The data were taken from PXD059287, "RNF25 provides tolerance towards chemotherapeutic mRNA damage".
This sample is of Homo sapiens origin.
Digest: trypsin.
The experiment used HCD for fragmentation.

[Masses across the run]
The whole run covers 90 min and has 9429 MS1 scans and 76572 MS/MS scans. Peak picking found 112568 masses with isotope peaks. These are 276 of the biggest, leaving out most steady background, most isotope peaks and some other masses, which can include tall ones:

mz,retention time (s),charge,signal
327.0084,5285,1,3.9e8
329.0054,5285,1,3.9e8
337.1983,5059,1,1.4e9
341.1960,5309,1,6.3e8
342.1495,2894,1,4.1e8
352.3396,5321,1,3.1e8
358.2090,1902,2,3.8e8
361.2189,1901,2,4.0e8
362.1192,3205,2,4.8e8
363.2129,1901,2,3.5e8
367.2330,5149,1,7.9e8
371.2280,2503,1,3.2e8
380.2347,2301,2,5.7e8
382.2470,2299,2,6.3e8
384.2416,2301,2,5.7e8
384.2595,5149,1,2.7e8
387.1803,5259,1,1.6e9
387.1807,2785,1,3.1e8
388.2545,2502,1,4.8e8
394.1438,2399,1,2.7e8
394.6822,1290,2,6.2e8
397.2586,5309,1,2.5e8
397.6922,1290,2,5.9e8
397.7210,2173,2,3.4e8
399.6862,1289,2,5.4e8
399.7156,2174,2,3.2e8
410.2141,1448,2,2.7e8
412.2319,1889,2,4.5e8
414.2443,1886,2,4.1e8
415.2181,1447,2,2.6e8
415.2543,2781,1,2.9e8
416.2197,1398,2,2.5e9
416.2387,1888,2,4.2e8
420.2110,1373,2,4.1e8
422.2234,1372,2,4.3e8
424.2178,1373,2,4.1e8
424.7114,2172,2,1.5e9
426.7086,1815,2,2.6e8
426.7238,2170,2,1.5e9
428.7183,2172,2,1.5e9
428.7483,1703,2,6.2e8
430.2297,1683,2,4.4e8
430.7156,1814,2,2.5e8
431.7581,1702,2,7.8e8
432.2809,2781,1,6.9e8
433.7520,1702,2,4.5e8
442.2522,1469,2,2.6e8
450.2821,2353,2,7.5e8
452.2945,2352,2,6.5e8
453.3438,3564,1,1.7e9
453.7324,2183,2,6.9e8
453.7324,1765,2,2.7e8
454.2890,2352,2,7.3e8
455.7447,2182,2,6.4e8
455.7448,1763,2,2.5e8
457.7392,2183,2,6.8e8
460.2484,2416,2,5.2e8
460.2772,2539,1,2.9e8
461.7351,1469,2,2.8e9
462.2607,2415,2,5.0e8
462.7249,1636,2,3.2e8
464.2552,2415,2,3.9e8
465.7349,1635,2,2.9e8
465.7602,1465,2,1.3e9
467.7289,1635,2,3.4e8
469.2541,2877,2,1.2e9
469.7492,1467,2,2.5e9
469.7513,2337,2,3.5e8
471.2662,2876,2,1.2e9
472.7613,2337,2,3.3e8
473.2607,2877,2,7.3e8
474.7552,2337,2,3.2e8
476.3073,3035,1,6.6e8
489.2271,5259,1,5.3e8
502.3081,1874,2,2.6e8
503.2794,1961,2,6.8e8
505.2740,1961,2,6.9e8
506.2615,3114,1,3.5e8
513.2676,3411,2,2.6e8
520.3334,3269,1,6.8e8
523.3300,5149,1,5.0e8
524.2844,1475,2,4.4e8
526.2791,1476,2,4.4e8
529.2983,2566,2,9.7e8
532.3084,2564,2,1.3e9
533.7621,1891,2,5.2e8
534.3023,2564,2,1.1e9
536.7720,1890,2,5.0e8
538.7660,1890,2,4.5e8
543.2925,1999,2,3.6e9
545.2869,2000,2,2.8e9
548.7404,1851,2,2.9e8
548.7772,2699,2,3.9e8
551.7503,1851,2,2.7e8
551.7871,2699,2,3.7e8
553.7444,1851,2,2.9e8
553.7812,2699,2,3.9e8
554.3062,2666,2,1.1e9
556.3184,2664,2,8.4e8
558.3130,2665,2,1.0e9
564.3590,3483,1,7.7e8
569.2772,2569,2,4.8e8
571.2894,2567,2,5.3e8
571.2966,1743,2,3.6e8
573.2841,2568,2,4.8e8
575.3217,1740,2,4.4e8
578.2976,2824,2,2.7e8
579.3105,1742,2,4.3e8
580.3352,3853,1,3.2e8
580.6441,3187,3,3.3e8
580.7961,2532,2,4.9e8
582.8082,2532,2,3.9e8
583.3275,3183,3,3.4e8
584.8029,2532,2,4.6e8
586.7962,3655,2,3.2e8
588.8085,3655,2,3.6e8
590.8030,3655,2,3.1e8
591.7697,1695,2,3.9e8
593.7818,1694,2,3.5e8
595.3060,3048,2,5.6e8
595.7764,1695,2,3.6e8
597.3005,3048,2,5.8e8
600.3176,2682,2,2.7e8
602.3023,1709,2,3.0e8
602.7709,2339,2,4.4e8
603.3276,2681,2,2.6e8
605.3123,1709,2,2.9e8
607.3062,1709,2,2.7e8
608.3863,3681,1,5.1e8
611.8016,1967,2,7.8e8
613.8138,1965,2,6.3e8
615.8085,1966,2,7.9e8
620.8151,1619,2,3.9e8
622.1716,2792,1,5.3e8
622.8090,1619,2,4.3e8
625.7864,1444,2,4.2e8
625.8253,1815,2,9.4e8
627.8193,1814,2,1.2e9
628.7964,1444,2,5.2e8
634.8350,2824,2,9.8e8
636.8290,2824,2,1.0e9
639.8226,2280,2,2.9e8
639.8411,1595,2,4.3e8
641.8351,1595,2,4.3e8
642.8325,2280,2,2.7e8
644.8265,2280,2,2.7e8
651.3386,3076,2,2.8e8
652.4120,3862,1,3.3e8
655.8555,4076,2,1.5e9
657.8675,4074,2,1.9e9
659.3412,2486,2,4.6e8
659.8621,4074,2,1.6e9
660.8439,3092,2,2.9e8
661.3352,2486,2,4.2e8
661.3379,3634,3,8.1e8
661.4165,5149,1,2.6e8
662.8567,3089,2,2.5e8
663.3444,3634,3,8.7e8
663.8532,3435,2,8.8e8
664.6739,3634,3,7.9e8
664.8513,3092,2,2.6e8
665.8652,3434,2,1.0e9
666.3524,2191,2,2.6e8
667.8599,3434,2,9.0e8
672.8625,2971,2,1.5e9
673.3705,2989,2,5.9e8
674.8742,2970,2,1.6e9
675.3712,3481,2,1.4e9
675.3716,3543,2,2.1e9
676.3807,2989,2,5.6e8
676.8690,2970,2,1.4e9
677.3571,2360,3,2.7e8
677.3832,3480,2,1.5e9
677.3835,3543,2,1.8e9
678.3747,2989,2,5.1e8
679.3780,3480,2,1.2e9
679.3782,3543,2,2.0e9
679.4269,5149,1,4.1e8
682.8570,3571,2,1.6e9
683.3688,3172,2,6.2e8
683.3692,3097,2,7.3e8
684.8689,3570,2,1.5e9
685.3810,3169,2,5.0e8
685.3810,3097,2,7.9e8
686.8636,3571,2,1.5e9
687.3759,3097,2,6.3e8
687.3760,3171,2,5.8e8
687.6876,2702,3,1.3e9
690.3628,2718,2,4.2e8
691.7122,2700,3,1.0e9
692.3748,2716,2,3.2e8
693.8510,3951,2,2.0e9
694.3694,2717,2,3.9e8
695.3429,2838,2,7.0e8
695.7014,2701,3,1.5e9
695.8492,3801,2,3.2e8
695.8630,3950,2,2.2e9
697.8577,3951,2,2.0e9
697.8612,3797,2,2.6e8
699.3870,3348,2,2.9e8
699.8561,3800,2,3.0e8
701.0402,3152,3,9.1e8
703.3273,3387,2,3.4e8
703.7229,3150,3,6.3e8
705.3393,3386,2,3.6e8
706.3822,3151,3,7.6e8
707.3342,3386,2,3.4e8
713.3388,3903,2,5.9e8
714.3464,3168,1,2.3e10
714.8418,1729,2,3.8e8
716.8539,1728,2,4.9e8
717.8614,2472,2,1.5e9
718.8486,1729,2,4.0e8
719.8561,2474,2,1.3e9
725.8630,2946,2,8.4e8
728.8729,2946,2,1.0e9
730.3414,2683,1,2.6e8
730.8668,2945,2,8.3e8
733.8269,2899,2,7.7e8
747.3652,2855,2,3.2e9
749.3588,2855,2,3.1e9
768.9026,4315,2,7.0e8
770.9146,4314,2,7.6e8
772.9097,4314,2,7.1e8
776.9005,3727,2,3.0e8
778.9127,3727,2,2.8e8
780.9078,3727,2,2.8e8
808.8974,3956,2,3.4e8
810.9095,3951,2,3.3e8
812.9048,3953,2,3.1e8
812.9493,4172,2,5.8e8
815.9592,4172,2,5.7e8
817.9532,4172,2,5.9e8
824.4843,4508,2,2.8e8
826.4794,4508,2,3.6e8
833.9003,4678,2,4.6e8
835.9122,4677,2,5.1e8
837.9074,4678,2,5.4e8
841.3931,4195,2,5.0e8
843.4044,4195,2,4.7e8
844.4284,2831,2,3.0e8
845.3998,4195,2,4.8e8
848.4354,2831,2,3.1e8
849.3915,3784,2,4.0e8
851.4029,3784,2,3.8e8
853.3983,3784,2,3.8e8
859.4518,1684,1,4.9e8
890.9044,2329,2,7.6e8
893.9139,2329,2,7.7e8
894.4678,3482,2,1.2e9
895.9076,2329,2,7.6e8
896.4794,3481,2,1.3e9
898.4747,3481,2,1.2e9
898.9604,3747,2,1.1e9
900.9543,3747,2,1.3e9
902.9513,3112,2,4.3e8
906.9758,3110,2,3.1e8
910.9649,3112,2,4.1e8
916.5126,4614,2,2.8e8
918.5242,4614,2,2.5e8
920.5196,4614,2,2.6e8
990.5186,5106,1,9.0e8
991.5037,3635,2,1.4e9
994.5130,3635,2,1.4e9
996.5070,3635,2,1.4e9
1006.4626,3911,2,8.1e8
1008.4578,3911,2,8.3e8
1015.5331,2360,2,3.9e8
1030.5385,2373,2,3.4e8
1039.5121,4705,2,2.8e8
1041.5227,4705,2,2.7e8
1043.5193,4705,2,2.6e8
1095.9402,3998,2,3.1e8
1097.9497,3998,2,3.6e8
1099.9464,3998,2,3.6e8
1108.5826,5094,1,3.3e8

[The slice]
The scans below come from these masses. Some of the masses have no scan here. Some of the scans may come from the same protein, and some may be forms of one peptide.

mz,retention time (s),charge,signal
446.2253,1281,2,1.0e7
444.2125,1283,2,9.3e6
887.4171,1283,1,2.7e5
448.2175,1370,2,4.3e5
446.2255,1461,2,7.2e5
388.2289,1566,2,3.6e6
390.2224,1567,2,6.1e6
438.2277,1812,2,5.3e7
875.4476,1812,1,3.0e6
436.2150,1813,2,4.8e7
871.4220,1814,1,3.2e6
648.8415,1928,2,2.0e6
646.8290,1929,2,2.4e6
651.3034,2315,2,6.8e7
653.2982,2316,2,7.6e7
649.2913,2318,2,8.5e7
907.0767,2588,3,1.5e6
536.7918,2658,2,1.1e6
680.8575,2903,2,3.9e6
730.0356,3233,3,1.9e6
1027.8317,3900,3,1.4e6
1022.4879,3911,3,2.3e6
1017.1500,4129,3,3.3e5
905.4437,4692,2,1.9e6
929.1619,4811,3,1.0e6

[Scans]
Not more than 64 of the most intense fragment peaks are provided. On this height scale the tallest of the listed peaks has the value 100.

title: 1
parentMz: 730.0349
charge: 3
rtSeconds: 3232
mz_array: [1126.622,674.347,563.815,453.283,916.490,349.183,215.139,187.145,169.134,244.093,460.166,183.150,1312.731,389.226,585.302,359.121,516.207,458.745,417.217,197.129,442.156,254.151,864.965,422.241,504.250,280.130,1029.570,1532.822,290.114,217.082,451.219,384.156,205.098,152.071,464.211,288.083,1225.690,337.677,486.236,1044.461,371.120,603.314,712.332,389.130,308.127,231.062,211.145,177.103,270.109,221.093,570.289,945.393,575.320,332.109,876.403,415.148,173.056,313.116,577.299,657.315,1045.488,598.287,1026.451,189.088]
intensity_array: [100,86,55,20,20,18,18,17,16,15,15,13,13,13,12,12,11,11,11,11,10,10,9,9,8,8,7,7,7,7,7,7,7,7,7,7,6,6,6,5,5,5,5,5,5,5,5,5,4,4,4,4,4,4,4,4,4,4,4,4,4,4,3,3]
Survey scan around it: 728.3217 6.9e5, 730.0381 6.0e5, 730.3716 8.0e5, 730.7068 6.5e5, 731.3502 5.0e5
Interpreted peaks:
349.18	y3 +SSR
464.21	y4 +D
577.30	y5 +L
674.35	y6 +P
337.68	y6^2
916.49	y7 +K[+114.0429]
458.75	y7^2
1029.57	y8 +I
1126.62	y9 +P
563.82	y9^2
1225.69	y10 +V
1312.73	y11 +S
1532.82	y13 +GY
864.97	y15^2 +PV
244.09	b3 +AGD
359.12	b4 +D
460.17	b5 +T
657.32	y6-NH3
442.16	b5-H2O
945.39	b10-H2O
1044.46	b11-H2O
169.13	int. PV-CO
173.06	int. GD
183.15	int. PI-CO
189.09	int. DT-CO
197.13	int. PV
211.15	int. PI
217.08	int. DT
221.09	int. GY
231.06	int. DD
254.15	int. PVG
288.08	int. GDD
290.11	int. GYS-H2O
308.13	int. GYS
332.11	int. DDT
389.13	int. GDDT
417.22	int. PVGY
453.28	int. PIK[+114.0429]
603.31	int. PVGYSV
Possible identities:
1. AGDDTPVGYSVPIK[+114.0429]PLDSSR	secure

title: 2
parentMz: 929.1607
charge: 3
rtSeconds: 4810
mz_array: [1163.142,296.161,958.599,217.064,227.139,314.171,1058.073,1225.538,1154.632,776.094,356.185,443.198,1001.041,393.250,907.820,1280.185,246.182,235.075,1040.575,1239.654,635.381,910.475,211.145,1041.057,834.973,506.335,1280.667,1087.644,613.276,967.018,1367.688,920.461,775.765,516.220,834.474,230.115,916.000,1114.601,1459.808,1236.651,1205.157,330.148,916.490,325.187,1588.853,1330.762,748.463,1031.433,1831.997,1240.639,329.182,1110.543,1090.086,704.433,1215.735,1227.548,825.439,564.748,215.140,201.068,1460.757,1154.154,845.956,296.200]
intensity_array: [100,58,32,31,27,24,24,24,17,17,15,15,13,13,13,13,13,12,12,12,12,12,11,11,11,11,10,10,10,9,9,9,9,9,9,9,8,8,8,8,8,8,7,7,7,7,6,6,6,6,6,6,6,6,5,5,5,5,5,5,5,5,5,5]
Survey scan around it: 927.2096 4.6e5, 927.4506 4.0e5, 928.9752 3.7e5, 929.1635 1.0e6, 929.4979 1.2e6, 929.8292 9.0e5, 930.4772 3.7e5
Interpreted peaks:
246.18	y2 +VK
393.25	y3 +F
506.34	y4 +L
635.38	y5 +E
748.46	y6 +I
958.60	y8 +PL
1087.64	y9 +E
1215.74	y10 +K
1330.76	y11 +D
1459.81	y12 +E
1588.85	y13 +E
916.00	y14^2 +K[+114.0429]
1001.04	y16^2 +GL
1058.07	y17^2 +N
1163.14	y19^2 +PL
1236.65	y20^2 +M[+15.9949]
1280.19	y21^2 +S
227.14	b2 +[+42.0106]-AL
314.17	b3 +S
1154.63	y19-NH3^2
296.16	b3-H2O
443.20	b4-H2O
211.15	int. PL
217.06	int. SM[+15.9949]-H2O
235.08	int. SM[+15.9949]
325.19	int. PLN
Possible identities:
1. [+42.0106]-ALSM[+15.9949]PLNGLK[+114.0429]EEDKEPLIELFVK	secure

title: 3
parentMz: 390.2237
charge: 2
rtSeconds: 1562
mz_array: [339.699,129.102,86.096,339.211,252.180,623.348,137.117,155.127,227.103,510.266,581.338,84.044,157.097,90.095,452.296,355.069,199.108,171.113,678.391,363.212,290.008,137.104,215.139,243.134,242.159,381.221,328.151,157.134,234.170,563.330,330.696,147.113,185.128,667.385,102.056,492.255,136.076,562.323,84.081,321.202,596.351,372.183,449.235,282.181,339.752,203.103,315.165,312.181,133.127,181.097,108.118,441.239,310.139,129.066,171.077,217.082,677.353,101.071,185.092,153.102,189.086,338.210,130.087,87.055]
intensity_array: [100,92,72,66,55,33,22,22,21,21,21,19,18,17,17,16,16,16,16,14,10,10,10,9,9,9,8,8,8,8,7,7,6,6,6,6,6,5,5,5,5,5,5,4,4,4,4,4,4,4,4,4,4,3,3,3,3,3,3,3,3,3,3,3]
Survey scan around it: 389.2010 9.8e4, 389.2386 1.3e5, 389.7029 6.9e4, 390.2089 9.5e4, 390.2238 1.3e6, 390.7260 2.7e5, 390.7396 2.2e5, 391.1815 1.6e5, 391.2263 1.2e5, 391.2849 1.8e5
Interpreted peaks:
155.13	y1 +K[+8.0142]
242.16	y2 +S
339.21	y3 +P
452.30	y4 +I
581.34	y5 +E
678.39	y6 +P
339.70	y6^2
199.11	b2 +TP
328.15	b3 +E
441.24	b4 +I
137.12	y1-H2O
321.20	y3-H2O
563.33	y5-H2O
330.70	y6-H2O^2
181.10	b2-H2O
310.14	b3-H2O
171.11	a2
381.22	precursor-H2O^2
157.10	int. PS-CO
185.09	int. PS
215.14	int. EI-CO
227.10	int. PE
243.13	int. EI
84.04	Imm-E-H2O
86.10	Imm-L/I
102.06	Imm-E
Possible identities:
1. TPEIPSK[+8.0142]	uncertain
2. TPELPSK[+8.0142]	uncertain
I/L variants: identical fragment masses.

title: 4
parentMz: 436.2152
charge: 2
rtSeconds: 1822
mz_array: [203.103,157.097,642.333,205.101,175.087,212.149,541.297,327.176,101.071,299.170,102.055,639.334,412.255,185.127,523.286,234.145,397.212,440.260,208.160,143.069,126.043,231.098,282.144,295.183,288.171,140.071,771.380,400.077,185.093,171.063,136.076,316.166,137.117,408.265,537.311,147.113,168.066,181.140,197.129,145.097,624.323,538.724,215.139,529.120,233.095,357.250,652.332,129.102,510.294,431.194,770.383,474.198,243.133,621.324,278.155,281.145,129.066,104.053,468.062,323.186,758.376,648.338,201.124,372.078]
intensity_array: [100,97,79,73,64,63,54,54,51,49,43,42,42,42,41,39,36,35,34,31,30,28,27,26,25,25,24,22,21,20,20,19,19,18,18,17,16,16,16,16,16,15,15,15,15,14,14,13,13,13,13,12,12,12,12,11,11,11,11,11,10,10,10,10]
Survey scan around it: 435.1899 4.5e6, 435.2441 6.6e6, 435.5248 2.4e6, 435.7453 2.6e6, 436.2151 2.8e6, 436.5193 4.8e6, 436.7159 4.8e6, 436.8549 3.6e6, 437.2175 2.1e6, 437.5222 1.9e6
Interpreted peaks:
147.11	y1 +K
234.15	y2 +S
397.21	y3 +Y
510.29	y4 +I
639.33	y5 +E
770.38	y6 +M
233.10	b2 +TM
129.10	y1-H2O
621.32	y5-H2O
205.10	a2
102.06	Imm-E
104.05	Imm-M
136.08	Imm-Y
Possible identities:
1. TMEIYSK	secure

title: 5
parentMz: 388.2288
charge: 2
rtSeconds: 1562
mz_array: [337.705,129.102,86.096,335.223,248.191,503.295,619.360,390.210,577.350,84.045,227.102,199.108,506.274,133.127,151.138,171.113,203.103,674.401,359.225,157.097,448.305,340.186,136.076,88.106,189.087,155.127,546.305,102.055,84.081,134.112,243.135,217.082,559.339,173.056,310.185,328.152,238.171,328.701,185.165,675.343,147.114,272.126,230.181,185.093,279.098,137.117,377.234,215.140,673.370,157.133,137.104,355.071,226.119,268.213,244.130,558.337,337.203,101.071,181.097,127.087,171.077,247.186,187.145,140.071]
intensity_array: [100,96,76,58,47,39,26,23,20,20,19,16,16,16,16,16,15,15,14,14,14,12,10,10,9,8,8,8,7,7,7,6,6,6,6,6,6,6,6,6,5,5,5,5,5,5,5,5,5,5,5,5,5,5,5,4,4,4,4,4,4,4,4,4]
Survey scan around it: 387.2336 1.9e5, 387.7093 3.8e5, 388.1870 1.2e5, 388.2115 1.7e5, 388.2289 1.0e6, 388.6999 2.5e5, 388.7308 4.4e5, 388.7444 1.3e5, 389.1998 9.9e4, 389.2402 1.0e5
Interpreted peaks:
151.14	y1 +K[+4.0251]
238.17	y2 +S
335.22	y3 +P
448.31	y4 +I
577.35	y5 +E
674.40	y6 +P
337.71	y6^2
199.11	b2 +TP
328.15	b3 +E
133.13	y1-H2O
134.11	y1-NH3
559.34	y5-H2O
328.70	y6-H2O^2
181.10	b2-H2O
171.11	a2
340.19	int. PEI
84.05	Imm-E-H2O
86.10	Imm-L/I
102.06	Imm-E
Possible identities:
1. TPEIPSK[+4.0251]	uncertain
2. TPELPSK[+4.0251]	uncertain
I/L variants: identical fragment masses.

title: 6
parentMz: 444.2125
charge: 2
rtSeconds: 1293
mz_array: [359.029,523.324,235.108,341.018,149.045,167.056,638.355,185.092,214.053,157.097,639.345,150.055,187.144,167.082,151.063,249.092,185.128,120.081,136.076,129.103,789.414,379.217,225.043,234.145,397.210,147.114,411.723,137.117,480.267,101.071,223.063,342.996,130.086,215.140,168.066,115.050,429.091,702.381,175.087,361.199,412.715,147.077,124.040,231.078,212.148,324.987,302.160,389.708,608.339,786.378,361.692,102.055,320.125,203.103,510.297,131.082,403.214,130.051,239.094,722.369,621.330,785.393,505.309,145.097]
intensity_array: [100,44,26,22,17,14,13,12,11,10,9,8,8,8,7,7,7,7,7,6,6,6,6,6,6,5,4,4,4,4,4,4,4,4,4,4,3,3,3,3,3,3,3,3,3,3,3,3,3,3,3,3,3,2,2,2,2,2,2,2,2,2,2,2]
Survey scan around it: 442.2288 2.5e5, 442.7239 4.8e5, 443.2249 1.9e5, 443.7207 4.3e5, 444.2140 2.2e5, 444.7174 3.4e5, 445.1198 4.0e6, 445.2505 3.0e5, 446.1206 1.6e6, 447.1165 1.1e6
Against scan 4, this peptide measures about 15.99 Da heavier. Recurring here: scan 4's y1, y2, y3, y4 and y5. Shifted by that mass: scan 4's b2 to 249.09, y6 to 786.38.
Interpreted peaks:
147.11	y1 +K
234.15	y2 +S
397.21	y3 +Y
510.30	y4 +I
639.35	y5 +E
786.38	y6 +M[+15.9949]
249.09	b2 +TM[+15.9949]
129.10	y1-H2O
130.09	y1-NH3
621.33	y5-H2O
185.09	b2-CH4SO
231.08	b2-H2O
102.06	Imm-E
136.08	Imm-Y
Possible identities:
1. TM[+15.9949]EIYSK	probable

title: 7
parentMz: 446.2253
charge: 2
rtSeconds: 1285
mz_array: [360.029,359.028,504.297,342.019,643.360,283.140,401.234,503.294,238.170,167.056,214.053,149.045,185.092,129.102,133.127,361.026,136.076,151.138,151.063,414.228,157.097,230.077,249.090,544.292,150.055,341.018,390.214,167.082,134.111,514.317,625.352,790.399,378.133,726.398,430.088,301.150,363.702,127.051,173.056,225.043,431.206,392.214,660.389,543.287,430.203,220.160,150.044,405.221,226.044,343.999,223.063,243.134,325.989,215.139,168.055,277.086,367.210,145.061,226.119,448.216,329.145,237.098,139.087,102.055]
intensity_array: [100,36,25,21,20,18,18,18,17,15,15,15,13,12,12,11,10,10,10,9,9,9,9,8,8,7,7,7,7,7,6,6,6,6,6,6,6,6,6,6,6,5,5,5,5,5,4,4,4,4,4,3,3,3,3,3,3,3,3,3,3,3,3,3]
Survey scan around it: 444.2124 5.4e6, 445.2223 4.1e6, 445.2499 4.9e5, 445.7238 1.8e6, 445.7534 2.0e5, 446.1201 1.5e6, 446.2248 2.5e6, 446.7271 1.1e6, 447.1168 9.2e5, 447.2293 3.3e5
Against scan 6, the neutral mass is about 4.03 Da heavier. Recurring here: that scan's b2. Moved by the same mass: that scan's y1 to 151.14, y2 to 238.17, y3 to 401.23, y4 to 514.32, y5 to 643.36.
Interpreted peaks:
151.14	y1 +K[+4.0251]
238.17	y2 +S
401.23	y3 +Y
514.32	y4 +I
643.36	y5 +E
790.40	y6 +M[+15.9949]
249.09	b2 +TM[+15.9949]
378.13	b3 +E
133.13	y1-H2O
134.11	y1-NH3
220.16	y2-H2O
625.35	y5-H2O
726.40	y6-CH4SO
185.09	b2-CH4SO
414.23	precursor-CH4SO^2
102.06	Imm-E
136.08	Imm-Y
Possible identities:
1. TM[+15.9949]EIYSK[+4.0251]	secure

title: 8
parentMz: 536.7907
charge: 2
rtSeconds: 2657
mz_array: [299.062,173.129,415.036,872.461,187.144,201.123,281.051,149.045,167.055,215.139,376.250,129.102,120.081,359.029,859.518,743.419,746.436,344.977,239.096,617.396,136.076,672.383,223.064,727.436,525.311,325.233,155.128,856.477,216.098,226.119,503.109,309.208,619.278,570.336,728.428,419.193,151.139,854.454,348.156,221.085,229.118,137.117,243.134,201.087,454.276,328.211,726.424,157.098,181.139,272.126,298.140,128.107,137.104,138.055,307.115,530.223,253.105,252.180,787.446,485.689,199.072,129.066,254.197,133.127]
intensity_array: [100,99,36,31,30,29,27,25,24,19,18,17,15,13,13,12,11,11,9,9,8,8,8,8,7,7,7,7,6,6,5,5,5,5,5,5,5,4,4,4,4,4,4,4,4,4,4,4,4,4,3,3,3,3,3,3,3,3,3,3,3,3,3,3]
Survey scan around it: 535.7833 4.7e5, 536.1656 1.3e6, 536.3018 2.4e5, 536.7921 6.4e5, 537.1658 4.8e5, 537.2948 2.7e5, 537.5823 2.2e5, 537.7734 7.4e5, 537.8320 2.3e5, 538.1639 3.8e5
Interpreted peaks:
155.13	y1 +K[+8.0142]
254.20	y2 +V
325.23	y3 +A
454.28	y4 +E
525.31	y5 +A
672.38	y6 +F
743.42	y7 +A
872.46	y8 +E
201.12	b2 +TV
137.12	y1-H2O
854.45	y8-H2O
173.13	a2
272.13	int. AEA
348.16	int. EAF
419.19	int. EAFA
120.08	Imm-F
Possible identities:
1. TVEAFAEAVK[+8.0142]	secure

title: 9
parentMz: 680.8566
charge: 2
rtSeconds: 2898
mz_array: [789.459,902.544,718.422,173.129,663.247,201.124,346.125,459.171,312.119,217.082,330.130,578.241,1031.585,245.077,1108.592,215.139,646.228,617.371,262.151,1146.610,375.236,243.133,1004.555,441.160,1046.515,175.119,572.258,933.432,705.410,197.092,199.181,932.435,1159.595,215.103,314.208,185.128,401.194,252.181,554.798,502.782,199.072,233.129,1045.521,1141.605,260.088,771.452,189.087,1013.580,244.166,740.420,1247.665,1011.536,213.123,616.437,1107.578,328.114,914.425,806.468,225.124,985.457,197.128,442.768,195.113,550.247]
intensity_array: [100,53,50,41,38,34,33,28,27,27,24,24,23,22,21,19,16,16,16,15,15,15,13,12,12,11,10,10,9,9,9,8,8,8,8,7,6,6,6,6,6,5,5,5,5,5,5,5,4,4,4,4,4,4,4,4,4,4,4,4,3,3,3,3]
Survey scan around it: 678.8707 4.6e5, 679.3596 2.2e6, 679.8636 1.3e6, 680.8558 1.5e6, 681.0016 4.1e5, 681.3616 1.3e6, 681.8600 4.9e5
Interpreted peaks:
175.12	y1 +R
262.15	y2 +S
375.24	y3 +L
617.37	y4 +K[+114.0429]
718.42	y5 +T
789.46	y6 +A
902.54	y7 +L
1031.59	y8 +E
1146.61	y9 +D
1247.67	y10 +T
215.10	b2 +[+42.0106]-AT
330.13	b3 +D
459.17	b4 +E
572.26	b5 +L
771.45	y6-H2O
442.77	y7-H2O^2
1013.58	y8-H2O
197.09	b2-H2O
312.12	b3-H2O
441.16	b4-H2O
173.13	int. LS-CO
185.13	int. LA
189.09	int. TD-CO
199.07	int. TD-H2O
201.12	int. LS
215.14	int. EL-CO
217.08	int. TD
225.12	int. EL-H2O
243.13	int. EL
245.08	int. DE
328.11	int. TDE-H2O
346.13	int. TDE
Possible identities:
1. [+42.0106]-ATDELATK[+114.0429]LSR	secure

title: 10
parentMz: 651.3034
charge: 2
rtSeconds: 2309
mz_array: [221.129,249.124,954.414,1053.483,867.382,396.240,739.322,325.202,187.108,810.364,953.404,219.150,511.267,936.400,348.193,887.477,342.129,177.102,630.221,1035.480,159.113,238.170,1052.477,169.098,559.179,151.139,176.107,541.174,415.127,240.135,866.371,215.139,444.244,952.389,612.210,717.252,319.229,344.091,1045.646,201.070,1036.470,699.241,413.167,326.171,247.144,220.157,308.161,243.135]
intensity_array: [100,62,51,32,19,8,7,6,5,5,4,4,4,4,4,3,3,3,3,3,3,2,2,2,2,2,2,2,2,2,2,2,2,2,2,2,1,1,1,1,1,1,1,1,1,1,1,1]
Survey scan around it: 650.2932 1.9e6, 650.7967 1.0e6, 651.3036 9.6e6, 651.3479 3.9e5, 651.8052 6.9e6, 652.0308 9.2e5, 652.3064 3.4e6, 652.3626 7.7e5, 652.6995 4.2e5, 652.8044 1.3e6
Interpreted peaks:
151.14	y1 +K[+4.0251]
238.17	y2 +S
325.20	y3 +S
396.24	y4 +A
511.27	y5 +D
739.32	y6 +C[+125.0477]
810.36	y7 +A
867.38	y8 +G
954.41	y9 +S
1053.48	y10 +V
249.12	b2 +TF
348.19	b3 +V
220.16	y2-H2O
936.40	y9-H2O
1035.48	y10-H2O
221.13	a2
159.11	int. VS-CO
169.10	int. VS-H2O
187.11	int. VS
219.15	int. FV-CO
247.14	int. FV
344.09	int. C[+125.0477]D
415.13	int. AC[+125.0477]D
Possible identities:
1. TFVSGAC[+125.0477]DASSK[+4.0251]	probable

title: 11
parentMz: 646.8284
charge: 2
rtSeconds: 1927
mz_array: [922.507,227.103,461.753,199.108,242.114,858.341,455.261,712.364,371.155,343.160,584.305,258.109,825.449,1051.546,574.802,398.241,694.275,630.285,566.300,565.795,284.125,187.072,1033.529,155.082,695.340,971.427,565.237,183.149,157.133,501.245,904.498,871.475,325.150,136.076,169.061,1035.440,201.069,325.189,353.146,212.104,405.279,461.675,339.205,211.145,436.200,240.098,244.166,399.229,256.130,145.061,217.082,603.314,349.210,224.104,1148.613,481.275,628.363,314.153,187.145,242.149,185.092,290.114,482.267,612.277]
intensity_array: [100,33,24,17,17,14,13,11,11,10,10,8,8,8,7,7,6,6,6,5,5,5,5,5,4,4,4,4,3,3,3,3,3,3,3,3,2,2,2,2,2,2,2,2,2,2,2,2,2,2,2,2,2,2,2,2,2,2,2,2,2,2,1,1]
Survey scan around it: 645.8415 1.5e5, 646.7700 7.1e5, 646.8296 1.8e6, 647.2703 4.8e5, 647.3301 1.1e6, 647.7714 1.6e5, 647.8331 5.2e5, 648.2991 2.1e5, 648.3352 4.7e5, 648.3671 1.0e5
Interpreted peaks:
244.17	y2 +PK
398.24	y4 +PG
455.26	y5 +G
584.31	y6 +E
712.36	y7 +Q
825.45	y8 +L
922.51	y9 +P
461.75	y9^2
1051.55	y10 +E
574.80	y11^2 +P
603.31	y12^2 +G
145.06	b2 +SG
242.11	b3 +P
371.16	b4 +E
566.30	y6-H2O
695.34	y7-NH3
904.50	y9-H2O
1033.53	y10-H2O
565.80	y11-H2O^2
224.10	b3-H2O
353.15	b4-H2O
343.16	a4
155.08	int. GP
169.06	int. EG-H2O
183.15	int. PL-CO
187.07	int. EG
199.11	int. PE-CO
211.15	int. PL
212.10	int. GPG
227.10	int. PE
240.10	int. QE-H2O
242.15	int. LQ
258.11	int. QE
284.13	int. GPE
339.21	int. PLQ
Possible identities:
1. SGPEPLQEGPGPK	secure

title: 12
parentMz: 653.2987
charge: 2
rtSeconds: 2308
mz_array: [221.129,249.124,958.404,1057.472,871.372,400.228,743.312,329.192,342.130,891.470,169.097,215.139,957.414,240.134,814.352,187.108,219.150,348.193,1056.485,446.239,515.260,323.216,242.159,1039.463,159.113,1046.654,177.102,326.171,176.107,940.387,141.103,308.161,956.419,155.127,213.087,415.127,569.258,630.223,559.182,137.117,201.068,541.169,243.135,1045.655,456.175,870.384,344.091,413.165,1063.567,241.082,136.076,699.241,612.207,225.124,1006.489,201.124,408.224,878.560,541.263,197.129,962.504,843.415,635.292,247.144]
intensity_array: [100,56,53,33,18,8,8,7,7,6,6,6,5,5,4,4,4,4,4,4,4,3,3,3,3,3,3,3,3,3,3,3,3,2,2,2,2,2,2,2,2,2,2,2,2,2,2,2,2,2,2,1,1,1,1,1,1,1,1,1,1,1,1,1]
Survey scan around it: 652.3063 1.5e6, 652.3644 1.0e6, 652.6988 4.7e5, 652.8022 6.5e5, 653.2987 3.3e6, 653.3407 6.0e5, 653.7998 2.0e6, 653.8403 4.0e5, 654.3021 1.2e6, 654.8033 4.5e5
Compared with scan 10, this peptide measures about 3.99 Da heavier. Shared peaks include that scan's b2 and b3. Moved by the same mass: that scan's y1 to 155.13, y2 to 242.16, y3 to 329.19, y4 to 400.23, y5 to 515.26.
Interpreted peaks:
155.13	y1 +K[+8.0142]
242.16	y2 +S
329.19	y3 +S
400.23	y4 +A
515.26	y5 +D
743.31	y6 +C[+125.0477]
814.35	y7 +A
871.37	y8 +G
958.40	y9 +S
1057.47	y10 +V
249.12	b2 +TF
348.19	b3 +V
137.12	y1-H2O
940.39	y9-H2O
1039.46	y10-H2O
221.13	a2
159.11	int. VS-CO
169.10	int. VS-H2O
187.11	int. VS
219.15	int. FV-CO
247.14	int. FV
344.09	int. C[+125.0477]D
415.13	int. AC[+125.0477]D
Possible identities:
1. TFVSGAC[+125.0477]DASSK[+8.0142]	probable

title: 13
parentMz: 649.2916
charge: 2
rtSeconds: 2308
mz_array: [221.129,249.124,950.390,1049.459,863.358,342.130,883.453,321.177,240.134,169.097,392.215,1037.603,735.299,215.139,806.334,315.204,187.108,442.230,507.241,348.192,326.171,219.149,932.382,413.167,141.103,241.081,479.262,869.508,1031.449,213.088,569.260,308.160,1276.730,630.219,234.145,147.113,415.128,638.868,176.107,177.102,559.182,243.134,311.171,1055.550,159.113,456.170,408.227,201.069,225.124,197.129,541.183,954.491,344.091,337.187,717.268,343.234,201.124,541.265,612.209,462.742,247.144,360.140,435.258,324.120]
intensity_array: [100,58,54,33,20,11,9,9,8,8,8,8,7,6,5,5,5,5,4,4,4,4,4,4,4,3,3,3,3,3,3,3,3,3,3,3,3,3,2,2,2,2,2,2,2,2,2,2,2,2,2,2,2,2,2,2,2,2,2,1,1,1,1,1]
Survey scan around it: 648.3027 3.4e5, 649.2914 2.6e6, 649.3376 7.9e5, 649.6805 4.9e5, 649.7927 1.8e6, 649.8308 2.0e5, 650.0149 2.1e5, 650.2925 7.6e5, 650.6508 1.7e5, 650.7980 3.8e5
Against scan 10, this peptide measures about 4.02 Da lighter. Recurring here: scan 10's b2 and b3. Shifted by that mass: scan 10's y1 to 147.11, y2 to 234.15, y3 to 321.18, y4 to 392.22, y5 to 507.24.
Interpreted peaks:
147.11	y1 +K
234.15	y2 +S
321.18	y3 +S
392.22	y4 +A
507.24	y5 +D
735.30	y6 +C[+125.0477]
806.33	y7 +A
863.36	y8 +G
950.39	y9 +S
1049.46	y10 +V
249.12	b2 +TF
348.19	b3 +V
932.38	y9-H2O
1031.45	y10-H2O
221.13	a2
159.11	int. VS-CO
169.10	int. VS-H2O
187.11	int. VS
219.15	int. FV-CO
247.14	int. FV
344.09	int. C[+125.0477]D
415.13	int. AC[+125.0477]D
Possible identities:
1. TFVSGAC[+125.0477]DASSK	probable

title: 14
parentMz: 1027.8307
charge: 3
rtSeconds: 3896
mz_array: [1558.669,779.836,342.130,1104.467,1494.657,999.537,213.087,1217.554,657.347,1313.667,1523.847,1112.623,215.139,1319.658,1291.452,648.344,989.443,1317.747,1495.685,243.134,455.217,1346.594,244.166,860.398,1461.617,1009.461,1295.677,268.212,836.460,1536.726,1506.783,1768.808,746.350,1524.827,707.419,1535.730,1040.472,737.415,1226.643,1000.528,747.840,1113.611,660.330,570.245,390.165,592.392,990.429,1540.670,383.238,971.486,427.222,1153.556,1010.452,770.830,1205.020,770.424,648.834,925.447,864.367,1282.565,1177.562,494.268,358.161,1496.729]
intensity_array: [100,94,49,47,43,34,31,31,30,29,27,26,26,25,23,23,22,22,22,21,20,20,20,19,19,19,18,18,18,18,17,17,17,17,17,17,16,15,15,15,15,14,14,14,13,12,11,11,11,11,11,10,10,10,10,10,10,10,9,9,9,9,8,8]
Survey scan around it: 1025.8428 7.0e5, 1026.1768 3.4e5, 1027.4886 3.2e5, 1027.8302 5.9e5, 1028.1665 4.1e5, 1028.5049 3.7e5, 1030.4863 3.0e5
Interpreted peaks:
268.21	y2 +IK[+8.0142]
383.24	y3 +D
746.35	y6 +SM[+15.9949]E
860.40	y7 +N
989.44	y8 +E
1104.47	y9 +D
1217.55	y10 +I
1346.59	y11 +E
1461.62	y12 +D
1558.67	y13 +P
779.84	y13^2
1768.81	y15 +PL
215.14	b2 +TL
592.39	b5 +QK[+8.0142]L
707.42	b6 +D
836.46	b7 +E
999.54	b8 +Y
1112.62	b9 +L
1226.64	b10 +N
1313.67	b11 +S
657.35	b11^2
1523.85	b13 +PL
494.27	y4-H2O
1153.56	y10-CH4SO
1540.67	y13-H2O
747.84	y13-CH4SO^2
770.83	y13-H2O^2
1295.68	b11-H2O
648.34	b11-H2O^2
648.83	b11-NH3^2
1506.78	b13-NH3
213.09	int. PD
243.13	int. EI
342.13	int. PDE
358.16	int. LDE
455.22	int. LPDE
570.25	int. PDEID
Possible identities:
1. TLQK[+8.0142]LDEYLNSPLPDEIDENSM[+15.9949]EDIK[+8.0142]	secure

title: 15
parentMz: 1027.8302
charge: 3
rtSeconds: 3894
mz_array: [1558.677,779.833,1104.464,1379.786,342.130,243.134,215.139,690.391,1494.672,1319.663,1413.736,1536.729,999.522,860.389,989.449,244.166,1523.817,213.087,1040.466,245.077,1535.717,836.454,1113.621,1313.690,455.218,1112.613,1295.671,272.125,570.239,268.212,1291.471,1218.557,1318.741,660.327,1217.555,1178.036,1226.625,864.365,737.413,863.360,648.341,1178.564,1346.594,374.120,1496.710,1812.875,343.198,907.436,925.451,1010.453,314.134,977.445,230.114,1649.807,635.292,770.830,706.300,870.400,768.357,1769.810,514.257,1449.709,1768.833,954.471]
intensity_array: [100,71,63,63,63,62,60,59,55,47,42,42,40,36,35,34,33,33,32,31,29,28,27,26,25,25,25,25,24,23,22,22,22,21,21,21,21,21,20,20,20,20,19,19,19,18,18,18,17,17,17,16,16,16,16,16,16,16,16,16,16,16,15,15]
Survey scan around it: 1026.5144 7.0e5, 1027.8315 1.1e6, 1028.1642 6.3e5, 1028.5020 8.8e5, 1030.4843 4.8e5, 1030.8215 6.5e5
The same precursor as scan 14 and at about the same time. Shared peaks include scan 14's y7, y8, y9, y10, y11, y13, y13^2 and y15.
Interpreted peaks:
268.21	y2 +IK[+8.0142]
860.39	y7
989.45	y8 +E
1104.46	y9 +D
1217.56	y10 +I
1346.59	y11 +E
1558.68	y13 +PD
779.83	y13^2
1768.83	y15 +PL
215.14	b2 +TL
343.20	b3 +Q
836.45	b7
999.52	b8 +Y
1112.61	b9 +L
1313.69	b11 +NS
1523.82	b13 +PL
1040.47	y9-CH4SO
1494.67	y13-CH4SO
770.83	y13-H2O^2
690.39	b6-NH3
1295.67	b11-H2O
648.34	b11-H2O^2
342.13	int. PDE
455.22	int. LPDE
570.24	int. PDEID
1113.62	b9 13C
1218.56	y10 13C
Possible identities:
1. TLQK[+8.0142]LDEYLNSPLPDEIDENSM[+15.9949]EDIK[+8.0142]	secure

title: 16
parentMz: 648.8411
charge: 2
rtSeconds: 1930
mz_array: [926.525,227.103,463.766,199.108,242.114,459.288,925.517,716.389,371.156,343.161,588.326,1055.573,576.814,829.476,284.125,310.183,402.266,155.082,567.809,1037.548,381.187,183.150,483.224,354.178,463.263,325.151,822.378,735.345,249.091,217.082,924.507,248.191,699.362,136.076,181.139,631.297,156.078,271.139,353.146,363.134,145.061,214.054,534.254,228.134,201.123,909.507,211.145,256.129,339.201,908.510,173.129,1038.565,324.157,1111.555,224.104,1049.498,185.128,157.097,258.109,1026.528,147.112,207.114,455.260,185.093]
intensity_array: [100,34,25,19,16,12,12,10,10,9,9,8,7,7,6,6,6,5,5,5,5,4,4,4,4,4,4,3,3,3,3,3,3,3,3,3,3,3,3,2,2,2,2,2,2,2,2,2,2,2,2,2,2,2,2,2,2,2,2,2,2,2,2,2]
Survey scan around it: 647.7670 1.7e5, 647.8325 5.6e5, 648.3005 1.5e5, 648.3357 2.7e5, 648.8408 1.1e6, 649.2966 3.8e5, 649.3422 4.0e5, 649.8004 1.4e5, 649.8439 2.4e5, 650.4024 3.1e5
Compared with scan 11, this peptide measures about 4.03 Da heavier. The peaks in common include scan 11's b2, b3 and b4. Shifted by that mass: that scan's y2 to 248.19, y4 to 402.27, y5 to 459.29, y6 to 588.33, y7 to 716.39.
Interpreted peaks:
248.19	y2 +PK[+4.0251]
402.27	y4 +PG
459.29	y5 +G
588.33	y6 +E
716.39	y7 +Q
829.48	y8 +L
926.53	y9 +P
463.77	y9^2
1055.57	y10 +E
576.81	y11^2 +P
145.06	b2 +SG
242.11	b3 +P
371.16	b4 +E
1049.50	b11
699.36	y7-NH3
908.51	y9-H2O
909.51	y9-NH3
567.81	y11-H2O^2
224.10	b3-H2O
353.15	b4-H2O
343.16	a4
155.08	int. GP
183.15	int. PL-CO
199.11	int. PE-CO
211.15	int. PL
227.10	int. PE
258.11	int. QE
284.13	int. GPE
324.16	int. PEP
339.20	int. PLQ
Possible identities:
1. SGPEPLQEGPGPK[+4.0251]	secure

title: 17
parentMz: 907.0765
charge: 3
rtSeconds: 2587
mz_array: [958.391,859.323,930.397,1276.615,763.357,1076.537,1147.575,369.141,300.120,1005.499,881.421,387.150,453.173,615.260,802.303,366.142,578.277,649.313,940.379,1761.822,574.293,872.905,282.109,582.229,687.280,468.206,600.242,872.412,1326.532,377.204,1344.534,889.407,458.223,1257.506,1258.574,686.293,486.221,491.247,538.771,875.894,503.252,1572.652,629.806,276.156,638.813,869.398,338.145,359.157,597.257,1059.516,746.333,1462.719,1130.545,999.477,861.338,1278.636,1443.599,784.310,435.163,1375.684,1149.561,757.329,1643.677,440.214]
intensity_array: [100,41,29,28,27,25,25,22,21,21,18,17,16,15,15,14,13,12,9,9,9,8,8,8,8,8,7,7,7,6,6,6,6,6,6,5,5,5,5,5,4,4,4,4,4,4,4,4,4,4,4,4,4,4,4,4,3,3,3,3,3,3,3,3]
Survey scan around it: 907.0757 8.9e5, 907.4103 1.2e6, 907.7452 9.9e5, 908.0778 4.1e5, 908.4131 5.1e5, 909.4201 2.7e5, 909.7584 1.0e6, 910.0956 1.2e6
Interpreted peaks:
276.16	y2 +EK
377.20	y3 +T
491.25	y4 +N
578.28	y5 +S
649.31	y6 +A
763.36	y7 +N
1005.50	y8 +K[+114.0429]
503.25	y8^2
1076.54	y9 +A
538.77	y9^2
1147.58	y10 +A
574.29	y10^2
1276.62	y11 +E
638.81	y11^2
1375.68	y12 +V
1462.72	y13 +S
1761.82	y16 +PSD
881.42	y16^2
869.40	y24^3
366.14	b3 +[+42.0106]-ADH
453.17	b4 +S
600.24	b5 +F
687.28	b6 +S
802.30	b7 +D
859.32	b8 +G
958.39	b9 +V
1257.51	b12 +PSD
1344.53	b13 +S
1443.60	b14 +V
1572.65	b15 +E
1643.68	b16 +A
746.33	y7-NH3
1059.52	y9-NH3
1130.55	y10-NH3
629.81	y11-H2O^2
872.41	y16-H2O^2
872.91	y16-NH3^2
435.16	b4-H2O
582.23	b5-H2O
940.38	b9-H2O
1326.53	b13-H2O
338.15	a3
930.40	a9
282.11	int. PSD-H2O
300.12	int. PSD
359.16	int. SDGV
387.15	int. PSDS
486.22	int. PSDSV
615.26	int. PSDSVE
Possible identities:
1. [+42.0106]-ADHSFSDGVPSDSVEAAK[+114.0429]NASNTEK	secure

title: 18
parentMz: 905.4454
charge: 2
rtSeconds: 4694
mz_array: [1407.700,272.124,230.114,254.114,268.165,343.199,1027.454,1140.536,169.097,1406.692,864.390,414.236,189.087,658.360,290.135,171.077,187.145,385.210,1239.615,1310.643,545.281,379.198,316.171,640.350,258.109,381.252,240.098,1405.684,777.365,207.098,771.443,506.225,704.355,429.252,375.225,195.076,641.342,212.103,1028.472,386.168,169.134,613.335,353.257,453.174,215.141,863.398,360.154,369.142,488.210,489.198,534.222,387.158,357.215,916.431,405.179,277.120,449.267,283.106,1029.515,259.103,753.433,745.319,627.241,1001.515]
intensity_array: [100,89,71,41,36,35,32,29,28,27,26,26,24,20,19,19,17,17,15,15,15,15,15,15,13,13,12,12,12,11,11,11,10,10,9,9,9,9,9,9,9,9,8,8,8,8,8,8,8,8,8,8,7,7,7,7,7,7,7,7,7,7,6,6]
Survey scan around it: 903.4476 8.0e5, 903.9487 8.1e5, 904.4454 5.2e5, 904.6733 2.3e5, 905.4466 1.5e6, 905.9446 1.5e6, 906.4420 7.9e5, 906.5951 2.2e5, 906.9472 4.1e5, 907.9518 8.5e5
Interpreted peaks:
207.10	y2 +ST
506.23	y5 +QGN
230.11	b2 +TQ
343.20	b3 +L
414.24	b4 +A
545.28	b5 +M
658.36	b6 +L
771.44	b7 +L
189.09	y2-H2O
360.15	y4-H2O
488.21	y5-H2O
489.20	y5-NH3
745.32	y7-H2O
212.10	b2-H2O
640.35	b6-H2O
641.34	b6-NH3
753.43	b7-H2O
259.10	int. GNS
316.17	int. LAM
386.17	int. QEQ
405.18	int. FEQ
429.25	int. LAML
534.22	int. FEQE
Possible identities:
1. TQLAMLLFEQEQGNST	probable

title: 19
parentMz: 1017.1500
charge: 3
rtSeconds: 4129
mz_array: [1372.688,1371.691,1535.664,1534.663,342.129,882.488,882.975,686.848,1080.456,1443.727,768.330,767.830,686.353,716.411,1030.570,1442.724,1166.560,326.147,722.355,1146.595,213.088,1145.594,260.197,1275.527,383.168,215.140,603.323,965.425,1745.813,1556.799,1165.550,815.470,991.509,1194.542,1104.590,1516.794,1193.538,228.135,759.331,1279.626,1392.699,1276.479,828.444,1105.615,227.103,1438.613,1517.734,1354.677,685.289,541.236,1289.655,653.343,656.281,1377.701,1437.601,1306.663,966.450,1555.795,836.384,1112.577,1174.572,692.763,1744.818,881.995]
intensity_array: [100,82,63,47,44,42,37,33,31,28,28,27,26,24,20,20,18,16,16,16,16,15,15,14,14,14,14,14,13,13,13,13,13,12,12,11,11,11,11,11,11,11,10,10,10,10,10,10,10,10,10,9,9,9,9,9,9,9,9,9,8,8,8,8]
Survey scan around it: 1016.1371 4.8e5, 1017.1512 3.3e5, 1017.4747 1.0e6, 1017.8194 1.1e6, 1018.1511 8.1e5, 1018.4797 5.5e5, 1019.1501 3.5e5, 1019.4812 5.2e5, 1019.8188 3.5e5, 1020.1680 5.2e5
Interpreted peaks:
260.20	y2 +IK
836.38	y7
965.43	y8 +E
1080.46	y9 +D
1193.54	y10 +I
1437.60	y12 +DE
1534.66	y13 +P
767.83	y13^2
1744.82	y15 +PL
215.14	b2 +TL
828.44	b7
991.51	b8 +Y
1104.59	b9 +L
653.34	b11^2 +NS
759.33	y13-NH3^2
768.33	y13^2 13C
1194.54	y10 13C
1438.61	y12 13C
1535.66	y13 13C
1745.81	y15 13C
Possible identities:
1. TLQKLDEYLNSPLPDEIDENSMEDIK	probable

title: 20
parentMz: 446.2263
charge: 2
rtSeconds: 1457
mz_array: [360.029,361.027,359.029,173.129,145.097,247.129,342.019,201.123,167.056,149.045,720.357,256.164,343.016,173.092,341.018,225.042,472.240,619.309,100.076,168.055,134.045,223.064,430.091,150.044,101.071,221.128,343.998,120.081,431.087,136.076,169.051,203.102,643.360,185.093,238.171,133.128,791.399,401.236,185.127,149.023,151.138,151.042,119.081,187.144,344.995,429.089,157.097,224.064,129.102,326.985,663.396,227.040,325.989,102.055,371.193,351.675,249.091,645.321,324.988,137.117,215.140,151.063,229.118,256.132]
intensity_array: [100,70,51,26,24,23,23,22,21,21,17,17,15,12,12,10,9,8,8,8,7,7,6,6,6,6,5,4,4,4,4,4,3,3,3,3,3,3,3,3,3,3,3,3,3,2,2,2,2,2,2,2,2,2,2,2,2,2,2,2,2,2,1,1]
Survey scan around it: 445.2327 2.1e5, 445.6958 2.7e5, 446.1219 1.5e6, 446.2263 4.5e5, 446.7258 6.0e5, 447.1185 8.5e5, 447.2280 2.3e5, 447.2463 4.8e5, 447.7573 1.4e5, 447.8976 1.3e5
Interpreted peaks:
151.14	y1 +K[+4.0251]
238.17	y2 +S
401.24	y3 +Y
643.36	y5 +EI
249.09	b2 +TM[+15.9949]
133.13	y1-H2O
185.09	b2-CH4SO
102.06	Imm-E
136.08	Imm-Y
Possible identities:
1. TM[+15.9949]EIYSK[+4.0251]	outside chance

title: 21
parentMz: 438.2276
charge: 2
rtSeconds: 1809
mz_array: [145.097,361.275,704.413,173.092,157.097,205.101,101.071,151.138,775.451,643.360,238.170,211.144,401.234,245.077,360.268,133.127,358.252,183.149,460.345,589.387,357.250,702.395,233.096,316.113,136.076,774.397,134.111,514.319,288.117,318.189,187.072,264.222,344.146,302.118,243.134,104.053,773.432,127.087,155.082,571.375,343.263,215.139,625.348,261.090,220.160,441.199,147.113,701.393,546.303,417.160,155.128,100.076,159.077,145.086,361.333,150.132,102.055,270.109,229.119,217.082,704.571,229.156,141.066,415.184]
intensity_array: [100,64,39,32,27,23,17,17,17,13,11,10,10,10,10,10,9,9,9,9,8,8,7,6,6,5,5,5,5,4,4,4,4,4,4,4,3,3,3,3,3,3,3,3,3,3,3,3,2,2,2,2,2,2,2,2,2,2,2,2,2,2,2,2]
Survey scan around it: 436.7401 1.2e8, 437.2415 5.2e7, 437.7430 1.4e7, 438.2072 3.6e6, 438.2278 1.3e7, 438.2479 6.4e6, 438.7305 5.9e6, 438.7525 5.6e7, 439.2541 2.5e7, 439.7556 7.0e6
Compared with scan 4, this peptide measures about 4.02 Da heavier. Recurring here: scan 4's b2. Moved by the same mass: scan 4's y1 to 151.14, y2 to 238.17, y3 to 401.23, y4 to 514.32, y5 to 643.36.
Interpreted peaks:
151.14	y1 +K[+4.0251]
238.17	y2 +S
401.23	y3 +Y
514.32	y4 +I
643.36	y5 +E
774.40	y6 +M
233.10	b2 +TM
133.13	y1-H2O
134.11	y1-NH3
220.16	y2-H2O
625.35	y5-H2O
205.10	a2
102.06	Imm-E
104.05	Imm-M
136.08	Imm-Y
Possible identities:
1. TMEIYSK[+4.0251]	secure

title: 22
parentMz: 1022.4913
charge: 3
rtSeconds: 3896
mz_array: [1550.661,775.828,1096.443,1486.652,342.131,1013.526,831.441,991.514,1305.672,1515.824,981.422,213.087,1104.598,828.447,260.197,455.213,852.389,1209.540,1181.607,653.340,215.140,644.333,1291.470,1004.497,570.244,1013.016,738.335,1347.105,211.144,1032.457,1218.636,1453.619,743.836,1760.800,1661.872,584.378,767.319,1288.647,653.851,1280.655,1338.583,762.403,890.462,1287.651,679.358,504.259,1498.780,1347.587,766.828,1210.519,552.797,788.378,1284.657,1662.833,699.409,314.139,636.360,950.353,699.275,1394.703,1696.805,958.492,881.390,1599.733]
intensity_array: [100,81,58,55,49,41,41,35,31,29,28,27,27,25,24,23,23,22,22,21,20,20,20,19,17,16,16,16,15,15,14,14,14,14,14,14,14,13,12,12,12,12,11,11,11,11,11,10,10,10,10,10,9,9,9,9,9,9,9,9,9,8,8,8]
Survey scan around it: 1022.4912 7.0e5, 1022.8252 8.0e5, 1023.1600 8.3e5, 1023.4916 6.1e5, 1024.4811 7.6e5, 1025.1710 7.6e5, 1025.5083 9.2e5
Compared with scan 19, the neutral mass is about 16.02 Da heavier. Recurring here: that scan's b2, b7, b8, b9, b11^2 and y2. Moved by the same mass, divided by the ion's charge: that scan's y7 to 852.39, y10 to 1209.54, y12 to 1453.62, y13 to 1550.66, y13^2 to 775.83.
Interpreted peaks:
260.20	y2 +IK
504.26	y4 +ED
738.34	y6 +SM[+15.9949]
852.39	y7 +N
981.42	y8 +E
1096.44	y9 +D
1209.54	y10 +I
1338.58	y11 +E
1453.62	y12 +D
1550.66	y13 +P
775.83	y13^2
1760.80	y15 +PL
215.14	b2 +TL
584.38	b5 +QKL
699.41	b6 +D
828.45	b7 +E
991.51	b8 +Y
1104.60	b9 +L
552.80	b9^2
1218.64	b10 +N
1305.67	b11 +S
653.34	b11^2
1515.82	b13 +PL
788.38	y7-CH4SO
1032.46	y9-CH4SO
1486.65	y13-CH4SO
743.84	y13-CH4SO^2
766.83	y13-H2O^2
767.32	y13-NH3^2
1599.73	y14-CH4SO
1696.81	y15-CH4SO
1287.65	b11-H2O
1288.65	b11-NH3
644.33	b11-H2O^2
1498.78	b13-NH3
211.14	int. PL
213.09	int. PD
342.13	int. PDE
455.21	int. LPDE
570.24	int. PDEID
Possible identities:
1. TLQKLDEYLNSPLPDEIDENSM[+15.9949]EDIK	secure

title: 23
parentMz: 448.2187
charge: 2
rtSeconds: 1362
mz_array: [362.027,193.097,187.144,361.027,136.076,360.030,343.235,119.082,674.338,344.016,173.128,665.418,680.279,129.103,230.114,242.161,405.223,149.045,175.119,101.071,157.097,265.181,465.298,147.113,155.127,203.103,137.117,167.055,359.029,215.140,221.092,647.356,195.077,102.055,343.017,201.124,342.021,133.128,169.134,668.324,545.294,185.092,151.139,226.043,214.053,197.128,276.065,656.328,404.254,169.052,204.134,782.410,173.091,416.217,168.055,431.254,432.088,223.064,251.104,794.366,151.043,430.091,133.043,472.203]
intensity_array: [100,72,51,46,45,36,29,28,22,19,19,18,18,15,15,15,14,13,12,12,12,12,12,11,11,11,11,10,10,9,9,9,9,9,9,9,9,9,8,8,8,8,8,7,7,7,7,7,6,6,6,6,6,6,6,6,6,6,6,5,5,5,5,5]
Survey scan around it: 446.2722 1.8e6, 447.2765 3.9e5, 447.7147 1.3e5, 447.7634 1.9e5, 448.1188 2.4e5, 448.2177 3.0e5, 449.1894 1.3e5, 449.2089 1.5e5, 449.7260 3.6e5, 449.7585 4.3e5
Interpreted peaks:
155.13	y1 +K[+8.0142]
242.16	y2 +S
405.22	y3 +Y
647.36	y5 +EI
137.12	y1-H2O
185.09	b2-CH4SO
221.09	a2
416.22	precursor-CH4SO^2
102.06	Imm-E
136.08	Imm-Y
Possible identities:
1. TM[+15.9949]EIYSK[+8.0142]	uncertain
2. GYESDPVK as its M+1 isotope	outside chance
More than one sequence is compatible with the scan.

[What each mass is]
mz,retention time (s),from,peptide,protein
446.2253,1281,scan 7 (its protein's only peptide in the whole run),TM[+15.9949]EIYSK[+4.0251],RFC2 (rests on one peptide)
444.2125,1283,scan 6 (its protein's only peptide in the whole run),TM[+15.9949]EIYSK,RFC2 (rests on one peptide)
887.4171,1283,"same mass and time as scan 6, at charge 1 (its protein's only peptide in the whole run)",TM[+15.9949]EIYSK,RFC2 (rests on one peptide)
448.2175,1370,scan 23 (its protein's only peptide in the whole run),TM[+15.9949]EIYSK[+8.0142] (only a guess),"RFC2, if the peptide is right (rests on one peptide)"
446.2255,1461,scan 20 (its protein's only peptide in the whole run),TM[+15.9949]EIYSK[+4.0251] (only a guess),"RFC2, if the peptide is right (rests on one peptide)"
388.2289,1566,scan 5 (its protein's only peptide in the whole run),TPEIPSK[+4.0251] (I or L uncertain),CRY2 (or a close relative) (rests on one peptide)
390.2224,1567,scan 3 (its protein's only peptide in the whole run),TPEIPSK[+8.0142] (I or L uncertain),CRY2 (or a close relative) (rests on one peptide)
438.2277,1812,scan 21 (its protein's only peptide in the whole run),TMEIYSK[+4.0251],RFC2 (rests on one peptide)
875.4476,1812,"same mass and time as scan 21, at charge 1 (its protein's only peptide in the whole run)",TMEIYSK[+4.0251],RFC2 (rests on one peptide)
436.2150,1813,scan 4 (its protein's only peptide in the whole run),TMEIYSK,RFC2 (rests on one peptide)
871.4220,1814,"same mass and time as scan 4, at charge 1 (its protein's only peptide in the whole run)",TMEIYSK,RFC2 (rests on one peptide)
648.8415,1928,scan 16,SGPEPLQEGPGPK[+4.0251],CORO7 (or a close relative)
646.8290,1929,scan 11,SGPEPLQEGPGPK,CORO7 (or a close relative)
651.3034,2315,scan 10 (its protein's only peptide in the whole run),TFVSGAC[+125.0477]DASSK[+4.0251],GNB4 (rests on one peptide)
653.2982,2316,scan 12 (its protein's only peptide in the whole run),TFVSGAC[+125.0477]DASSK[+8.0142],GNB4 (rests on one peptide)
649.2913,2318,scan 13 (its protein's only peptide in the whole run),TFVSGAC[+125.0477]DASSK,GNB4 (rests on one peptide)
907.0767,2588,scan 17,[+42.0106]-ADHSFSDGVPSDSVEAAK[+114.0429]NASNTEK,NAP1L4
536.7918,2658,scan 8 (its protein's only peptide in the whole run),TVEAFAEAVK[+8.0142],PARP14 (rests on one peptide)
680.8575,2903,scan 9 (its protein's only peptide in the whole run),[+42.0106]-ATDELATK[+114.0429]LSR,EFHD2 (rests on one peptide)
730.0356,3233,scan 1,AGDDTPVGYSVPIK[+114.0429]PLDSSR,TRPS1
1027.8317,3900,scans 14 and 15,TLQK[+8.0142]LDEYLNSPLPDEIDENSM[+15.9949]EDIK[+8.0142],CLIC4
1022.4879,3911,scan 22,TLQKLDEYLNSPLPDEIDENSM[+15.9949]EDIK,CLIC4
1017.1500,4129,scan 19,TLQKLDEYLNSPLPDEIDENSMEDIK,CLIC4
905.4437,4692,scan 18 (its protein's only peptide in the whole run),TQLAMLLFEQEQGNST,CHPF (rests on one peptide)
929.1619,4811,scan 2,[+42.0106]-ALSM[+15.9949]PLNGLK[+114.0429]EEDKEPLIELFVK,CLIC4

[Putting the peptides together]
- Scans 2, 14, 15, 19 and 22: 2 peptides of Chloride intracellular channel protein 4 (CLIC4, Q9Y696). These scans cover residues 2-24 and 147-172 of its 253 residues.